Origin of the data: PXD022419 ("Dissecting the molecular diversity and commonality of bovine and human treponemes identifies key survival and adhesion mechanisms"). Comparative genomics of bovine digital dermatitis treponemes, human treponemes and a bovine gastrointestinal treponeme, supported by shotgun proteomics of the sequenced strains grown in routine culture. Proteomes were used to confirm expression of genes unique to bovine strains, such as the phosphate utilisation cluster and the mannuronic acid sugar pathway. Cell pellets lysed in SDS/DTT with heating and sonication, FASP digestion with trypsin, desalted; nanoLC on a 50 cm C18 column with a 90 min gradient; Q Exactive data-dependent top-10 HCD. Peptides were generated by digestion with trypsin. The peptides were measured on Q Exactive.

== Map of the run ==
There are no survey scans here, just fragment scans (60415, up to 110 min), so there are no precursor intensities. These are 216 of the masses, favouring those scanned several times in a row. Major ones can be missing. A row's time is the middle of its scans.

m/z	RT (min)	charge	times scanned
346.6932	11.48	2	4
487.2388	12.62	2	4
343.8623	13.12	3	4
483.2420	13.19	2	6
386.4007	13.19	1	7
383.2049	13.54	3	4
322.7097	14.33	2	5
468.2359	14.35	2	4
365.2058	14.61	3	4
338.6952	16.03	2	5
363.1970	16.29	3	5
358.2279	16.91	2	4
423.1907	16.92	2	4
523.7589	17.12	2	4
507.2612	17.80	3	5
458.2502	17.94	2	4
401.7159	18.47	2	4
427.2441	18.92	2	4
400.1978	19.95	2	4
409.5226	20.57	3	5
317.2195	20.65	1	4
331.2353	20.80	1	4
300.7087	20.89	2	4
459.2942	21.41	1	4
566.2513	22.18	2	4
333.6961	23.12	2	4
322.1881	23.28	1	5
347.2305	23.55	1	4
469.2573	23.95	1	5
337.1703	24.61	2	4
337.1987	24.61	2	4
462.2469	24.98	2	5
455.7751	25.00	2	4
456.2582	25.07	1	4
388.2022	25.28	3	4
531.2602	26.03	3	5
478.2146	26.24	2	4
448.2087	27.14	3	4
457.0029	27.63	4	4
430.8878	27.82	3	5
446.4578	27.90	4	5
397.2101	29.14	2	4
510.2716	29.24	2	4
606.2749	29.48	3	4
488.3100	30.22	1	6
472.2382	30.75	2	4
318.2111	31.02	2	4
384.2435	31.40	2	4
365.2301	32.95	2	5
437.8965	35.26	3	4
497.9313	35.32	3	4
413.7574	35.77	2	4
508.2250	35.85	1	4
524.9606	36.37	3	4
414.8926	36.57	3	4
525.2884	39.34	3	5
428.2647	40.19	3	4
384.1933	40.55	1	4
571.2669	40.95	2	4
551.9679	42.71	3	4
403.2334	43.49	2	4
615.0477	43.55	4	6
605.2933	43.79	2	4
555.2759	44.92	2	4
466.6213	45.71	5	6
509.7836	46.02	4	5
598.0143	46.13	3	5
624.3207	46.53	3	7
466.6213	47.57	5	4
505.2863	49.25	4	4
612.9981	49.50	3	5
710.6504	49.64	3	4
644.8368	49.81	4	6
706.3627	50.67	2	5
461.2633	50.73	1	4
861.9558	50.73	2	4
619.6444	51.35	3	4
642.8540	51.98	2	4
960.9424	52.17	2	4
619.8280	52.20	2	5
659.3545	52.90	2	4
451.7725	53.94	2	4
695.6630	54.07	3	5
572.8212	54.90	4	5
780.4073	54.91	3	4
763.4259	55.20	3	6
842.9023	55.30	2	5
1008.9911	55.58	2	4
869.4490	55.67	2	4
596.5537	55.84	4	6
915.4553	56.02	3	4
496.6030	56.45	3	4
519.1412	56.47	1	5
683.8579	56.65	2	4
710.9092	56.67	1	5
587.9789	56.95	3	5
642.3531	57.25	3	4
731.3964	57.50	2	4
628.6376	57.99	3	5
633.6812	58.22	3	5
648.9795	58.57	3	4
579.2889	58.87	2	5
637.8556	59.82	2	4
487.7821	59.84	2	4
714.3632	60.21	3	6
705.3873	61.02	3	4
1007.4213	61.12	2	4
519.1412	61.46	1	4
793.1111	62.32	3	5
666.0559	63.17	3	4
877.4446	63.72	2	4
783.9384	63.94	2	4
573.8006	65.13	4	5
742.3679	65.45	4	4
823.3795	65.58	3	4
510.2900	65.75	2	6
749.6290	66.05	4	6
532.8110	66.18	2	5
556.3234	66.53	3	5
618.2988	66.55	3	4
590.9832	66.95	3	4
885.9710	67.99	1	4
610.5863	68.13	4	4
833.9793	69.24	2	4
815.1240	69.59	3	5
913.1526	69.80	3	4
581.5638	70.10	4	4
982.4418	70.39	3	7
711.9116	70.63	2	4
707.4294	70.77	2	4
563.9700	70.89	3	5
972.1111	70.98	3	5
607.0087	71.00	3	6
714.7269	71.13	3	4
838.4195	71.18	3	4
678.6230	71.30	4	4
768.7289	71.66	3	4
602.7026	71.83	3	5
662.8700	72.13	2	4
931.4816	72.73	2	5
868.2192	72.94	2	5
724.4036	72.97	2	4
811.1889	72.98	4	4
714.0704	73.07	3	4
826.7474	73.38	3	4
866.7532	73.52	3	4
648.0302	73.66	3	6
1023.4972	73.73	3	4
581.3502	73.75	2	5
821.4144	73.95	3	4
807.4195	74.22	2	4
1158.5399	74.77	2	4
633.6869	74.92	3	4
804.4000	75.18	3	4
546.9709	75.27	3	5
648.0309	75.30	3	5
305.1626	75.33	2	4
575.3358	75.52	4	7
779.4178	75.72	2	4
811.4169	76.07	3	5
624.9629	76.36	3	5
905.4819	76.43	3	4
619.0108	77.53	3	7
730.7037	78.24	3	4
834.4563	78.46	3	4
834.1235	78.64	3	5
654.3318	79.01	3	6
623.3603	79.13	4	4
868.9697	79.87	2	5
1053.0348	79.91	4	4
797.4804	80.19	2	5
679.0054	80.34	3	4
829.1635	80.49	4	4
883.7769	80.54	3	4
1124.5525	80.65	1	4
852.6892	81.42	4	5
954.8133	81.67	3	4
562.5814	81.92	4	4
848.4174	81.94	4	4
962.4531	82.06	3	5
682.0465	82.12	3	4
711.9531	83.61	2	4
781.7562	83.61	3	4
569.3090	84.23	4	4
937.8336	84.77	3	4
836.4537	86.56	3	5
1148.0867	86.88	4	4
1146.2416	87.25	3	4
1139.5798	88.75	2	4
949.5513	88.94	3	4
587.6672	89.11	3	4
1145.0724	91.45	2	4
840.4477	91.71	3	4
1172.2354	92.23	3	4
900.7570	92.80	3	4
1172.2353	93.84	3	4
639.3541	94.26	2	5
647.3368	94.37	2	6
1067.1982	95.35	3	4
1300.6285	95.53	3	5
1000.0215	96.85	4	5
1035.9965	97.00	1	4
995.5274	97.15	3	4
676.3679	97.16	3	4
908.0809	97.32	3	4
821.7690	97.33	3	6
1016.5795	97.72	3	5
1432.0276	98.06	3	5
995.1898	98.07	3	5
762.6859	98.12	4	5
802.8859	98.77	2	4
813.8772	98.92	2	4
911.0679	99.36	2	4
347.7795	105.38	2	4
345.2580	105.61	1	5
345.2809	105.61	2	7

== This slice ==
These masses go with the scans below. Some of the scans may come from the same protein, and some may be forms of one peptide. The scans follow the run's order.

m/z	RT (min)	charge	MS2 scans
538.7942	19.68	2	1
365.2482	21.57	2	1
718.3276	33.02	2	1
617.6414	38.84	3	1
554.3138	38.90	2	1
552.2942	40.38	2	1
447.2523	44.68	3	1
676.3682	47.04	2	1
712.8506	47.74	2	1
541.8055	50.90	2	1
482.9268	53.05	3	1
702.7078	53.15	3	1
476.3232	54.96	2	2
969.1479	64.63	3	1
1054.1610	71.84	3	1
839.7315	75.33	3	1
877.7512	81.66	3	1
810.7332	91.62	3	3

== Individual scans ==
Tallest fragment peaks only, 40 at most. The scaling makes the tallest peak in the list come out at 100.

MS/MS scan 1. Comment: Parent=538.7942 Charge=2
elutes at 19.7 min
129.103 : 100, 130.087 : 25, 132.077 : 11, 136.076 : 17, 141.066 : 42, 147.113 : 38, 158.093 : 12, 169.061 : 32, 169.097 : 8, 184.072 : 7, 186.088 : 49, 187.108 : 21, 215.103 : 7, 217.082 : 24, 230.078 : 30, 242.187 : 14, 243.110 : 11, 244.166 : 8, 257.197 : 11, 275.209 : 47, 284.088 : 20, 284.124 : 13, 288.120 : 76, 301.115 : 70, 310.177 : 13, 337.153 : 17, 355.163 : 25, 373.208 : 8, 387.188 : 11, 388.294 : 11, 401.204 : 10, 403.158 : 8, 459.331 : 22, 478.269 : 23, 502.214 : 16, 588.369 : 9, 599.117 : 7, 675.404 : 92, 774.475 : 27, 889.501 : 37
Peptide matches: {"NQLKDPAYK": 0.90}
Peak annotations: 129.103 [y1-H2O+]; 130.087 [y1-NH3+]; 136.076 [immonium Y]; 147.113 [y1+]; 243.110 [b2+]; 310.177 [y2+]; 478.269 [y4+]
Further peaks fit a co-eluting peptide: ANDVSEAIKK [z=2] - 186.088 [b2+]; 275.209 [y2+]; 301.115 [b3+]; 388.294 [y3+]; 459.331 [y4+]; 588.369 [y5+]; 675.404 [y6+]; 774.475 [y7+]; 889.501 [y8+]

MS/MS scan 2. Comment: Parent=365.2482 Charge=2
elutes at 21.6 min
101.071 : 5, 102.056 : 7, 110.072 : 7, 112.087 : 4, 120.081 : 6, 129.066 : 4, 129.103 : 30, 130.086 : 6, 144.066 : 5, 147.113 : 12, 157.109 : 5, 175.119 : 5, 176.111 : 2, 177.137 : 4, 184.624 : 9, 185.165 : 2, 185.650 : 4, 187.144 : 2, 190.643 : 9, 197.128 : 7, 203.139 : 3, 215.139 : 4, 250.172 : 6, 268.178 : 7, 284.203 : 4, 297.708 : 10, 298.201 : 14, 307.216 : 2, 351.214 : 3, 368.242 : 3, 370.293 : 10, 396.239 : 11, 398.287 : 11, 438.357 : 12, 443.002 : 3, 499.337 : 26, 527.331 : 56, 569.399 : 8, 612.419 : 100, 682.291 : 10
Peptide matches: no reliable match

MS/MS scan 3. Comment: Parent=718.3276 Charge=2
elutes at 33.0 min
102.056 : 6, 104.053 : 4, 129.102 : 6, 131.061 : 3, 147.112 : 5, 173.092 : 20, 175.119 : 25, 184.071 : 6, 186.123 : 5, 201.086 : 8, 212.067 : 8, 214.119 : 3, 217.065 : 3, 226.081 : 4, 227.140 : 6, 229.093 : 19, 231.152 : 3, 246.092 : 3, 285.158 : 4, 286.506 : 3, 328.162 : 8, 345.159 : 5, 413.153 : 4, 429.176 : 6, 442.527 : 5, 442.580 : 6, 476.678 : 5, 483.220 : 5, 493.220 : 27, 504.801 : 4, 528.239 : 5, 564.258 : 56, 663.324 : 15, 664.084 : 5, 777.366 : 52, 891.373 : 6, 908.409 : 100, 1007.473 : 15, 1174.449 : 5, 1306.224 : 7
Peptide matches: {"AENNVMNVAGC[Carbamidomethyl]TR": 0.99}
Peak annotations: 102.056 [immonium E]; 104.053 [immonium M]; 173.092 [a2+]; 175.119 [y1+]; 186.123 [int NV-CO]; 201.086 [b2+]; 214.119 [int NV]; 229.093 [int NN]; 246.092 [int MN]; 285.158 [int NVA]; 328.162 [int NNV]; 345.159 [int NVM]; 429.176 [b4+]; 493.220 [y4+]; 528.239 [b5+]; 564.258 [y5+]; 663.324 [y6+]; 777.366 [y7+]; 891.373 [y8-NH3+]; 908.409 [y8+]; 1007.473 [y9+]

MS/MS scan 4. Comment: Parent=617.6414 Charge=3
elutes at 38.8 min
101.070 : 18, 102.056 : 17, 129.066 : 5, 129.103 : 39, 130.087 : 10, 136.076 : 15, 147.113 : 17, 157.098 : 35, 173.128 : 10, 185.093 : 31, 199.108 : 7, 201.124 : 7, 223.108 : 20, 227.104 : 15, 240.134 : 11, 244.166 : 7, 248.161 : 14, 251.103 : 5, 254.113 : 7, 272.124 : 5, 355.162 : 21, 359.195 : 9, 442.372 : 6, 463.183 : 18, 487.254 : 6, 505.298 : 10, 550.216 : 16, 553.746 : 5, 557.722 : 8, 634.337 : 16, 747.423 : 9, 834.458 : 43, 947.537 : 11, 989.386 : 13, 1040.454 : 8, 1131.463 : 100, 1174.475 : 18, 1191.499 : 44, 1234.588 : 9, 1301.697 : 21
Peptide matches: {"SPSYDPEQISLEKETK": 0.99}
Peak annotations: 101.070 [immonium Q]; 102.056 [immonium E]; 129.103 [y1-H2O+]; 130.087 [y1-NH3+]; 136.076 [immonium Y]; 147.113 [y1+]; 157.098 [a2+]; 185.093 [b2+]; 248.161 [y2+]; 254.113 [b3-H2O+]; 272.124 [b3+]; 355.162 [int PEQ]; 359.195 [y3-H2O+]; 463.183 [int PSYD]; 505.298 [y4+]; 550.216 [b5+]; 634.337 [y5+]; 747.423 [y6+]; 834.458 [y7+]; 947.537 [y8+]; 1301.697 [y11+]

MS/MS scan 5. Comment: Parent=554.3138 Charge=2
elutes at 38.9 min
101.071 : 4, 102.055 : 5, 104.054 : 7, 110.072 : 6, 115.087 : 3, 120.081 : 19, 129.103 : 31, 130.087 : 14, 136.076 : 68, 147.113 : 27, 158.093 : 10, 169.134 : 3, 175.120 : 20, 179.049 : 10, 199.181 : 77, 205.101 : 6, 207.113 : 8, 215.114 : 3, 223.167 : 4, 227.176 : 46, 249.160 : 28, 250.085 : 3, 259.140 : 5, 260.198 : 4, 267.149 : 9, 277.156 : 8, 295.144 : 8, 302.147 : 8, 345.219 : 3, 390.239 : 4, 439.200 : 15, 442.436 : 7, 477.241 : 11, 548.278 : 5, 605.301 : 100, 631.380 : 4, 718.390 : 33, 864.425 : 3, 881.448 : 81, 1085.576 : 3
Peptide matches: {"IIYIGAGTSGR": 0.99}
Peak annotations: 136.076 [immonium Y]; 158.093 [y1-NH3+]; 175.120 [y1+]; 199.181 [a2+]; 215.114 [y2-NH3+]; 227.176 [b2+]; 249.160 [int IY-CO]; 277.156 [int IY]; 302.147 [y3-NH3+]; 390.239 [b3+]; 477.241 [y5+]; 548.278 [y6+]; 605.301 [y7+]; 631.380 [b6+]; 718.390 [y8+]; 864.425 [y9-NH3+]; 881.448 [y9+]

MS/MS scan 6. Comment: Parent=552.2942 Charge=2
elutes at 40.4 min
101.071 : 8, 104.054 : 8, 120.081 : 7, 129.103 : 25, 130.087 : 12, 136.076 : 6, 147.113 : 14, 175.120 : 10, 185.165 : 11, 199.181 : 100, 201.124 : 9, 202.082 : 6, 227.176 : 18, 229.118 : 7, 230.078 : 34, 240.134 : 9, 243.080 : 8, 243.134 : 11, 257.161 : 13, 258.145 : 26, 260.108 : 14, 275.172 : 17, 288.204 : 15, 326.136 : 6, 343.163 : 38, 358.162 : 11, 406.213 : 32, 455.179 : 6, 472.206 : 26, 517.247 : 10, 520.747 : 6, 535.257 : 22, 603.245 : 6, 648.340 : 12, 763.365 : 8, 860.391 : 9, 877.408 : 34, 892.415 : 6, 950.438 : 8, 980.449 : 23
Peptide matches: {"LLNDIEMQK": 0.99}
Peak annotations: 101.071 [immonium Q]; 104.054 [immonium M]; 129.103 [y1-H2O+]; 130.087 [y1-NH3+]; 147.113 [y1+]; 199.181 [a2+]; 201.124 [int DI-CO]; 202.082 [int ND-CO]; 227.176 [b2+]; 229.118 [int DI]; 230.078 [int ND]; 243.134 [int IE]; 257.161 [y2-H2O+]; 258.145 [y2-NH3+]; 260.108 [int MQ]; 275.172 [y2+]; 343.163 [int LND]; 358.162 [int DIE]; 406.213 [y3+]; 472.206 [int NDIE]; 517.247 [y4-H2O+]; 535.257 [y4+]; 648.340 [y5+]; 763.365 [y6+]; 860.391 [y7-NH3+]; 877.408 [y7+]

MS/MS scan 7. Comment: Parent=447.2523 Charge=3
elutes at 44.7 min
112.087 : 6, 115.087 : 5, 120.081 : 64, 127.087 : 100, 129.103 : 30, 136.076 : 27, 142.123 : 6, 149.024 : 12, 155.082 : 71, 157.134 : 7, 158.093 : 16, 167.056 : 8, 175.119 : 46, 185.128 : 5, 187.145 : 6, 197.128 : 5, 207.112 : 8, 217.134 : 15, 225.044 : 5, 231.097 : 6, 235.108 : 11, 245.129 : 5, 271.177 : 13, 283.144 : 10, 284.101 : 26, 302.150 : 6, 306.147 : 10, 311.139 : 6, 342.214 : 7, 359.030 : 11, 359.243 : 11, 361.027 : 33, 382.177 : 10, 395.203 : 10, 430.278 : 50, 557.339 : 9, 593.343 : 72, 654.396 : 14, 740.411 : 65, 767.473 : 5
Peptide matches: {"EKIILGGSFYGR": 0.60}
Peak annotations: 112.087 [immonium R-NH3]; 120.081 [immonium F]; 136.076 [immonium Y]; 158.093 [y1-NH3+]; 175.119 [y1+]; 306.147 [y5-H2O++]; 395.203 [y3+]
Further peaks fit a co-eluting peptide: GPFYAALR [z=2] - 155.082 [b2+]; 302.150 [b3+]; 359.243 [y3+]; 430.278 [y4+]; 593.343 [y5+]; 740.411 [y6+]

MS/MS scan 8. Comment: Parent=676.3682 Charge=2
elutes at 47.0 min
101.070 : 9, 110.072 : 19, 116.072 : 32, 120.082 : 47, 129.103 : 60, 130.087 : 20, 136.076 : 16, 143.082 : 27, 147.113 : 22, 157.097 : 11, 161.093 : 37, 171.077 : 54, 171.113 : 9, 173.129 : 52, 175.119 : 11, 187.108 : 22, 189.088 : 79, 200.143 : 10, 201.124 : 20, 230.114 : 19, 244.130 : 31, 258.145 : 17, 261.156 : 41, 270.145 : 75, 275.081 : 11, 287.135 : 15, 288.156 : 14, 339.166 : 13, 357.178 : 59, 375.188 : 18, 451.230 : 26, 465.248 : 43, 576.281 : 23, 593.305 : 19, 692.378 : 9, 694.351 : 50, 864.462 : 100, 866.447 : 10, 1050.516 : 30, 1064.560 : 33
Peptide matches: {"STVSIGLTQGFNK": 0.99}
Peak annotations: 101.070 [immonium Q]; 120.082 [immonium F]; 129.103 [y1-H2O+]; 130.087 [y1-NH3+]; 147.113 [y1+]; 161.093 [a2+]; 171.077 [b2-H2O+]; 171.113 [int IG]; 173.129 [int TV-CO]; 187.108 [int VS]; 189.088 [b2+]; 201.124 [int TV]; 230.114 [int TQ]; 244.130 [y2-NH3+]; 258.145 [int SIG]; 261.156 [y2+]; 270.145 [b3-H2O+]; 287.135 [int TQG]; 288.156 [b3+]; 339.166 [y6-NH3++]; 357.178 [b4-H2O+]; 375.188 [b4+]; 465.248 [y4+]; 576.281 [y5-NH3+]; 593.305 [y5+]; 694.351 [y6+]; 864.462 [y8+]

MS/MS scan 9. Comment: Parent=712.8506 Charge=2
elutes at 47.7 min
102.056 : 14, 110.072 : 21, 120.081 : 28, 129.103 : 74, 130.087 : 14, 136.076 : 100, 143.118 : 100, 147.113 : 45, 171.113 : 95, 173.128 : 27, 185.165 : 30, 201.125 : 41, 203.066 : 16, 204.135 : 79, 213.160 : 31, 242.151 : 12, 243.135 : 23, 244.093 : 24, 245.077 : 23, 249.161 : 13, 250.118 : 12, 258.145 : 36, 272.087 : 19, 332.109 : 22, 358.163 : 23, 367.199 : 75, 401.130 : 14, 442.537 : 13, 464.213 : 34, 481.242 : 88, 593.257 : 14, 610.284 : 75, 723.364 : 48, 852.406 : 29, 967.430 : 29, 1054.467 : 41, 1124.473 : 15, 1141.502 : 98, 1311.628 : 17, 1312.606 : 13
Peptide matches: {"IGISSDELENYGK": 0.99}
Peak annotations: 102.056 [immonium E]; 129.103 [y1-H2O+]; 130.087 [y1-NH3+]; 136.076 [immonium Y]; 143.118 [a2+]; 147.113 [y1+]; 171.113 [b2+]; 173.128 [int IS-CO]; 201.125 [int IS]; 203.066 [int SD]; 204.135 [y2+]; 243.135 [int EL]; 244.093 [int EN]; 245.077 [int DE]; 258.145 [int GIS]; 332.109 [int SDE]; 358.163 [int DEL]; 367.199 [y3+]; 464.213 [y4-NH3+]; 481.242 [y4+]; 593.257 [y5-NH3+]; 610.284 [y5+]; 723.364 [y6+]; 852.406 [y7+]; 967.430 [y8+]; 1054.467 [y9+]; 1124.473 [y10-NH3+]; 1141.502 [y10+]

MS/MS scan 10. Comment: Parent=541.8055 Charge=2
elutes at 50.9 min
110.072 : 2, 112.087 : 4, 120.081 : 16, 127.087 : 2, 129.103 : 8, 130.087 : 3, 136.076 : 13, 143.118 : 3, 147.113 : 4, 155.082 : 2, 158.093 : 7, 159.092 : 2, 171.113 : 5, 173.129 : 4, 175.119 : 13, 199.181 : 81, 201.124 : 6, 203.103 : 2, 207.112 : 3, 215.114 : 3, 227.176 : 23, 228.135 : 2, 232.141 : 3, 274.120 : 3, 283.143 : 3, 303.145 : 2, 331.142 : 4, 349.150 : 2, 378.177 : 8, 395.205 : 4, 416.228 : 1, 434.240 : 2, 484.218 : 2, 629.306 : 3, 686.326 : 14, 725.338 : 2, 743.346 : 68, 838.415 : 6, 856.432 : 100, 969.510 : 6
Peptide matches: {"IILGGSFYGR": 0.99}
Peak annotations: 112.087 [immonium R-NH3]; 120.081 [immonium F]; 136.076 [immonium Y]; 143.118 [int LG-CO]; 158.093 [y1-NH3+]; 171.113 [int LG]; 175.119 [y1+]; 199.181 [a2+]; 215.114 [y2-NH3+]; 227.176 [b2+]; 228.135 [int LGG]; 232.141 [y2+]; 349.150 [int GGSF]; 378.177 [y3-NH3+]; 395.205 [y3+]; 629.306 [y5+]; 686.326 [y6+]; 725.338 [y7-H2O+]; 743.346 [y7+]; 838.415 [y8-H2O+]; 856.432 [y8+]; 969.510 [y9+]

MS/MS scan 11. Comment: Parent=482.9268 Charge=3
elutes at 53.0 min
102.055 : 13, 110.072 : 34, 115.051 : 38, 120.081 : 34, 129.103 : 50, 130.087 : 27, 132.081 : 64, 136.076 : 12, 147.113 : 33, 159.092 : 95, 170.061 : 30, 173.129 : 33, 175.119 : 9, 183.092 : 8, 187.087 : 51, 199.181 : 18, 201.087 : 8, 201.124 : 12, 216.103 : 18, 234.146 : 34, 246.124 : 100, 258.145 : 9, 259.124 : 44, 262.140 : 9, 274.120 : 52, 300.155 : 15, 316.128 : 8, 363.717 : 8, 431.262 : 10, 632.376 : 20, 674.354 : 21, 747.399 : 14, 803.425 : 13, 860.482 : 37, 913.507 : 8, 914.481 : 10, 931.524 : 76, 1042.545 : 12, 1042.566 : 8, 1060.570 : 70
Peptide matches: {"ISWEALDRLESK": 0.99}
Peak annotations: 102.055 [immonium E]; 129.103 [y1-H2O+]; 130.087 [y1-NH3+]; 147.113 [y1+]; 159.092 [immonium W]; 173.129 [a2+]; 201.087 [int EA]; 201.124 [b2+]; 234.146 [y2+]; 246.124 [int SW-CO]; 274.120 [int SW]; 300.155 [int ALD]; 316.128 [int WE]; 632.376 [y5+]; 747.399 [y6+]; 860.482 [y7+]; 913.507 [y8-H2O+]; 931.524 [y8+]; 1042.545 [y9-H2O+]; 1060.570 [y9+]

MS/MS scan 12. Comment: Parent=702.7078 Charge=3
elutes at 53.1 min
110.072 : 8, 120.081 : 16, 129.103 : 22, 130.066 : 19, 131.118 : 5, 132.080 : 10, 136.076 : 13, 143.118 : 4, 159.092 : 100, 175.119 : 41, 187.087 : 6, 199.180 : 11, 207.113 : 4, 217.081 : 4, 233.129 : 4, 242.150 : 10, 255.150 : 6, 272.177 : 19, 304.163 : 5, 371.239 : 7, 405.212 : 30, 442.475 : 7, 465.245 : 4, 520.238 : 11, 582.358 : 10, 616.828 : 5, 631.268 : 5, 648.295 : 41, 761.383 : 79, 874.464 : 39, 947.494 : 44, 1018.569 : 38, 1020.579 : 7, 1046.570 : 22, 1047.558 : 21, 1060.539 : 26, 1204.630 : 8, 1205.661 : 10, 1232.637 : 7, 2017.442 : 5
Peptide matches: {"ITRPYGTTGVWIIQDTER": 0.99}
Peak annotations: 136.076 [immonium Y]; 159.092 [immonium W]; 175.119 [y1+]; 217.081 [int DT]; 242.150 [int IQ]; 304.163 [y2+]; 371.239 [b3+]; 405.212 [y3+]; 465.245 [b9-H2O++]; 520.238 [y4+]; 616.828 [b11++]; 631.268 [y5-NH3+]; 648.295 [y5+]; 761.383 [y6+]; 874.464 [y7+]; 947.494 [b9+]; 1018.569 [a10+]; 1046.570 [b10+]; 1060.539 [y8+]; 1232.637 [b11+]

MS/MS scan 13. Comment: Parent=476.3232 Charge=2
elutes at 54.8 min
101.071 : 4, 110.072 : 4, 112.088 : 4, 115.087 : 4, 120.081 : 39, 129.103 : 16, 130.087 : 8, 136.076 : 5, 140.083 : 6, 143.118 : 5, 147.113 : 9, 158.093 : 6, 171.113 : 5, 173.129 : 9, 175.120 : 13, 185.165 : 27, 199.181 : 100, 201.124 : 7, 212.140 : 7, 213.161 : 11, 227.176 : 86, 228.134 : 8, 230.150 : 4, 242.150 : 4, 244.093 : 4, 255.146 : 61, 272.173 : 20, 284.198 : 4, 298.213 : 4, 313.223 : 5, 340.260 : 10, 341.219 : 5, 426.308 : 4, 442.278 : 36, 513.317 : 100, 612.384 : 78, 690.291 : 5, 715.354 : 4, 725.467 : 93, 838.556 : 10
Peptide matches: {"LLLVAGIPR": 0.99}
Peak annotations: 112.088 [immonium R-NH3]; 143.118 [int VA-CO]; 158.093 [y1-NH3+]; 171.113 [int VA]; 175.120 [y1+]; 185.165 [int LV-CO]; 199.181 [a2+]; 213.161 [int LV]; 227.176 [b2+]; 228.134 [int VAG]; 242.150 [int AGI]; 255.146 [y2-NH3+]; 272.173 [y2+]; 284.198 [int LVA]; 340.260 [b3+]; 341.219 [int LVAG]; 442.278 [y4+]; 513.317 [y5+]; 612.384 [y6+]; 725.467 [y7+]; 838.556 [y8+]

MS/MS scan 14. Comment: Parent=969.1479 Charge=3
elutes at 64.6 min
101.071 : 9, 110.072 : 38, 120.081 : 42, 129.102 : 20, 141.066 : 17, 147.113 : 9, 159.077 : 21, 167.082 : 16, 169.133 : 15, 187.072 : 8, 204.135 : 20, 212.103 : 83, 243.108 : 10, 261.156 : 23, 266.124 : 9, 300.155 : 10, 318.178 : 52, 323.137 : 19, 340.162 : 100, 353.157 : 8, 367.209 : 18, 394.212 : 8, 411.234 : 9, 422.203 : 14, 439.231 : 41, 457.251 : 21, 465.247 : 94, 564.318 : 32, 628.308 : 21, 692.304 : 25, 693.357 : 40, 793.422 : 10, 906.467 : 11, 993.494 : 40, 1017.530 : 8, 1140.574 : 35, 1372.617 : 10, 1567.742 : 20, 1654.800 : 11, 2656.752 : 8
Peptide matches: no reliable match
Some peaks fit a peptide that may have been co-isolated: GEPNQVIFVGHASPVC[Carbamidomethyl]AFSNVEVFGGGK [z=3] - 147.113 [y1+]; 187.072 [b2+]; 204.135 [y2+]; 261.156 [y3+]; 318.178 [y4+]; 465.247 [y5+]; 564.318 [y6+]; 693.357 [y7+]; 906.467 [y9+]; 993.494 [y10+]; 1140.574 [y11+]; 1654.800 [y16+]

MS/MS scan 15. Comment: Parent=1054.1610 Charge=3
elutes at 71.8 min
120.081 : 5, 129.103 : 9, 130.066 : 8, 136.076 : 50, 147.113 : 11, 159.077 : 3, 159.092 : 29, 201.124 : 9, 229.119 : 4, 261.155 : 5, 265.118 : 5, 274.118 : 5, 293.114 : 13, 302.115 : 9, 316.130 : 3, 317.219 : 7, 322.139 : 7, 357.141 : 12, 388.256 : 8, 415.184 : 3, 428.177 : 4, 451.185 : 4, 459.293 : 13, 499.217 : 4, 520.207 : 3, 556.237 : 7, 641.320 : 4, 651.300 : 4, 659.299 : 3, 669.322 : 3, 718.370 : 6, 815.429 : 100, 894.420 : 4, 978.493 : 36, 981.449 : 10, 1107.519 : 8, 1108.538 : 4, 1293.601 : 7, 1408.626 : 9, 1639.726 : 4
Peptide matches: {"SAYESLKDSPFEGLDIDWEYPGSDAAGIK": 0.99}
Peak annotations: 120.081 [immonium F]; 129.103 [y1-H2O+]; 136.076 [immonium Y]; 147.113 [y1+]; 159.077 [b2+]; 159.092 [immonium W]; 201.124 [int SL]; 229.119 [int LD]; 265.118 [int YE-CO]; 274.118 [int DW-CO]; 293.114 [int YE]; 302.115 [int DW]; 316.130 [int WE]; 317.219 [y3+]; 322.139 [b3+]; 357.141 [int PGSD]; 388.256 [y4+]; 415.184 [int EGLD]; 428.177 [int PGSDA]; 451.185 [b4+]; 459.293 [y5+]; 499.217 [int PGSDAA]; 520.207 [b5-H2O+]; 651.300 [b6+]; 659.299 [int PFEGLD]; 718.370 [y8+]; 815.429 [y9+]; 894.420 [b8+]; 978.493 [y10+]; 981.449 [b9+]; 1107.519 [y11+]; 1293.601 [y12+]; 1408.626 [y13+]; 1639.726 [b15+]

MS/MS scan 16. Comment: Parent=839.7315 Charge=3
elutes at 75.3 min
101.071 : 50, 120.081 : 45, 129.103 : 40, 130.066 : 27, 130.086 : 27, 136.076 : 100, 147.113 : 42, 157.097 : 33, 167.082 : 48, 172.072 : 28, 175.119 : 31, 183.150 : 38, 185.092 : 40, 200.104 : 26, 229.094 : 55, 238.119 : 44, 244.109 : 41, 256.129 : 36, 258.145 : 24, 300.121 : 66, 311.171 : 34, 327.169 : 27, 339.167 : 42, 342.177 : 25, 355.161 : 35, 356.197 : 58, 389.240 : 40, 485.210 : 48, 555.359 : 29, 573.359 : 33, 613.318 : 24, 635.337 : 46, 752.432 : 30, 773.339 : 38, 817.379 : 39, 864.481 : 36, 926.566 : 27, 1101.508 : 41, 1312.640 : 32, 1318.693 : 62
Peptide matches: {"GWTPEQIC[Carbamidomethyl]AYPITNLC[Carbamidomethyl]YAFGR": 0.90}
Peak annotations: 101.071 [immonium Q]; 120.081 [immonium F]; 136.076 [immonium Y]; 175.119 [y1+]; 244.109 [b2+]; 355.161 [int PEQ]; 613.318 [y5+]; 773.339 [y6+]; 1101.508 [y9+]
Further peaks fit a co-eluting peptide: QNILTTVTDTLPSAAQYQAILEK [z=3] - 147.113 [y1+]; 389.240 [y3+]; 573.359 [y5+]; 864.481 [y7+]; 1318.693 [y12+]

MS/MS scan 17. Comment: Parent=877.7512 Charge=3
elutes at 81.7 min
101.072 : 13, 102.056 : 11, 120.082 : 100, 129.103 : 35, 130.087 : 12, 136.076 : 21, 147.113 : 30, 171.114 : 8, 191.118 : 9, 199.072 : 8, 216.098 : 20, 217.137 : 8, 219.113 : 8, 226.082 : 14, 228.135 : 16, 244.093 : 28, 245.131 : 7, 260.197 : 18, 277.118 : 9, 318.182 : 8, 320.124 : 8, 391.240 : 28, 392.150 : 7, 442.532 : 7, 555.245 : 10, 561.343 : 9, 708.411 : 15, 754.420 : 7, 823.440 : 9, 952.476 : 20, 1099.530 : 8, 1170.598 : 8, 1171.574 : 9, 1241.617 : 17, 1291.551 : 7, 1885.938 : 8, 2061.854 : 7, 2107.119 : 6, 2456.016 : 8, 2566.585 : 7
Peptide matches: {"NEGTGLFQDSGQGVAAFEDFGIMLK": 0.99}
Peak annotations: 101.072 [immonium Q]; 102.056 [immonium E]; 120.082 [immonium F]; 129.103 [y1-H2O+]; 130.087 [y1-NH3+]; 147.113 [y1+]; 171.114 [int GL]; 191.118 [int AF-CO]; 216.098 [a2+]; 217.137 [int IM-CO]; 219.113 [int AF]; 226.082 [b2-H2O+]; 228.135 [int GVA]; 244.093 [b2+]; 245.131 [int IM]; 260.197 [y2+]; 277.118 [int FE]; 318.182 [int GLF]; 320.124 [int DFG]; 391.240 [y3+]; 555.245 [b6-NH3+]; 561.343 [y5+]; 708.411 [y6+]; 823.440 [y7+]; 952.476 [y8+]; 1099.530 [y9+]; 1170.598 [y10+]; 1241.617 [y11+]; 1291.551 [b13+]

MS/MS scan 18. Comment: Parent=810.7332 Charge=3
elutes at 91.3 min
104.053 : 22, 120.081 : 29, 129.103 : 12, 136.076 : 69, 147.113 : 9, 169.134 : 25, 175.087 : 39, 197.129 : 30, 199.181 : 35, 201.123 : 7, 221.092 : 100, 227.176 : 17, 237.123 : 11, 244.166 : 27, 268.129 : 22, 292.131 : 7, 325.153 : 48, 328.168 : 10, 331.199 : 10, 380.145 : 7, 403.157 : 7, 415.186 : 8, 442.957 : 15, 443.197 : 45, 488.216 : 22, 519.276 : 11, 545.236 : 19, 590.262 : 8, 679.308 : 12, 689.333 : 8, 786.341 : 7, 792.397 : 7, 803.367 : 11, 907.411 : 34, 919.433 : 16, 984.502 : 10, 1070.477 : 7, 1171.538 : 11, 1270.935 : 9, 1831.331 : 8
Peptide matches: {"LLPVMDFVNVMTYDLC[Carbamidomethyl]TSSPK": 0.99}
Peak annotations: 104.053 [immonium M]; 120.081 [immonium F]; 129.103 [y1-H2O+]; 136.076 [immonium Y]; 147.113 [y1+]; 199.181 [a2+]; 227.176 [b2+]; 244.166 [y2+]; 328.168 [int PVM]; 331.199 [y3+]; 380.145 [int TYD]; 443.197 [int PVMD]; 519.276 [y5+]; 590.262 [int PVMDF]; 679.308 [y6+]; 689.333 [int PVMDFV]; 792.397 [y7+]; 907.411 [y8+]; 1070.477 [y9+]; 1171.538 [y10+]

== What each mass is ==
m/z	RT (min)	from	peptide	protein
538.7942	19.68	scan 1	NQLKDPAYK	chitinase (A0AAE6M963)
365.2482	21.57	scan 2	no label	-
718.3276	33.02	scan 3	AENNVMNVAGC[Carbamidomethyl]TR	yfeU
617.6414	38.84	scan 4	SPSYDPEQISLEKETK	chitinase (A0AAE6M963)
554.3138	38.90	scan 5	IIYIGAGTSGR	yfeU
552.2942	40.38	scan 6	LLNDIEMQK	chitinase (A0AAE6M963)
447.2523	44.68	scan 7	EKIILGGSFYGR (uncertain)	chitinase (A0AAE6M963), if the peptide is right
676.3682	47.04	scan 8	STVSIGLTQGFNK	fhs
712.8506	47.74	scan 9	IGISSDELENYGK	fhs
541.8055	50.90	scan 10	IILGGSFYGR	chitinase (A0AAE6M963)
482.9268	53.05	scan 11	ISWEALDRLESK	fhs
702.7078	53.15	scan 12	ITRPYGTTGVWIIQDTER	DUF2804 family protein (A0A0B7GUL0)
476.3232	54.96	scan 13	LLLVAGIPR	chitinase (A0AAE6M963)
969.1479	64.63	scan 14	no label	-
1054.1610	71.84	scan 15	SAYESLKDSPFEGLDIDWEYPGSDAAGIK	chitinase (A0AAE6M963)
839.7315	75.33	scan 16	GWTPEQIC[Carbamidomethyl]AYPITNLC[Carbamidomethyl]YAFGR	chitinase (A0AAE6M963)
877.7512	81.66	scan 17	NEGTGLFQDSGQGVAAFEDFGIMLK	chitinase (A0AAE6M963)
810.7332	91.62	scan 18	LLPVMDFVNVMTYDLC[Carbamidomethyl]TSSPK	chitinase (A0AAE6M963)

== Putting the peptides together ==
- Scans 1, 4, 6, 10, 13, 15, 16, 17 and 18: 9 peptides of chitinase (FUT82_15440, A0AAE6M963, Treponema phagedenis). These scans cover residues 21-41, 98-126, 169-198, 207-231, 234-243 and 250-283 of its 351 residues. Scan 7 may belong here too.
- Scans 3 and 5: 2 peptides of N-acetylmuramic acid 6-phosphate etherase (yfeU, A0A0B7GWM3, Treponema phagedenis). These scans cover residues 66-76 and 239-251 of its 296 residues.
- Scans 8, 9 and 11: 3 peptides of Formate--tetrahydrofolate ligase (fhs, A0A0B7GWW1, Treponema phagedenis). These scans cover residues 25-37, 42-53 and 74-86 of its 558 residues.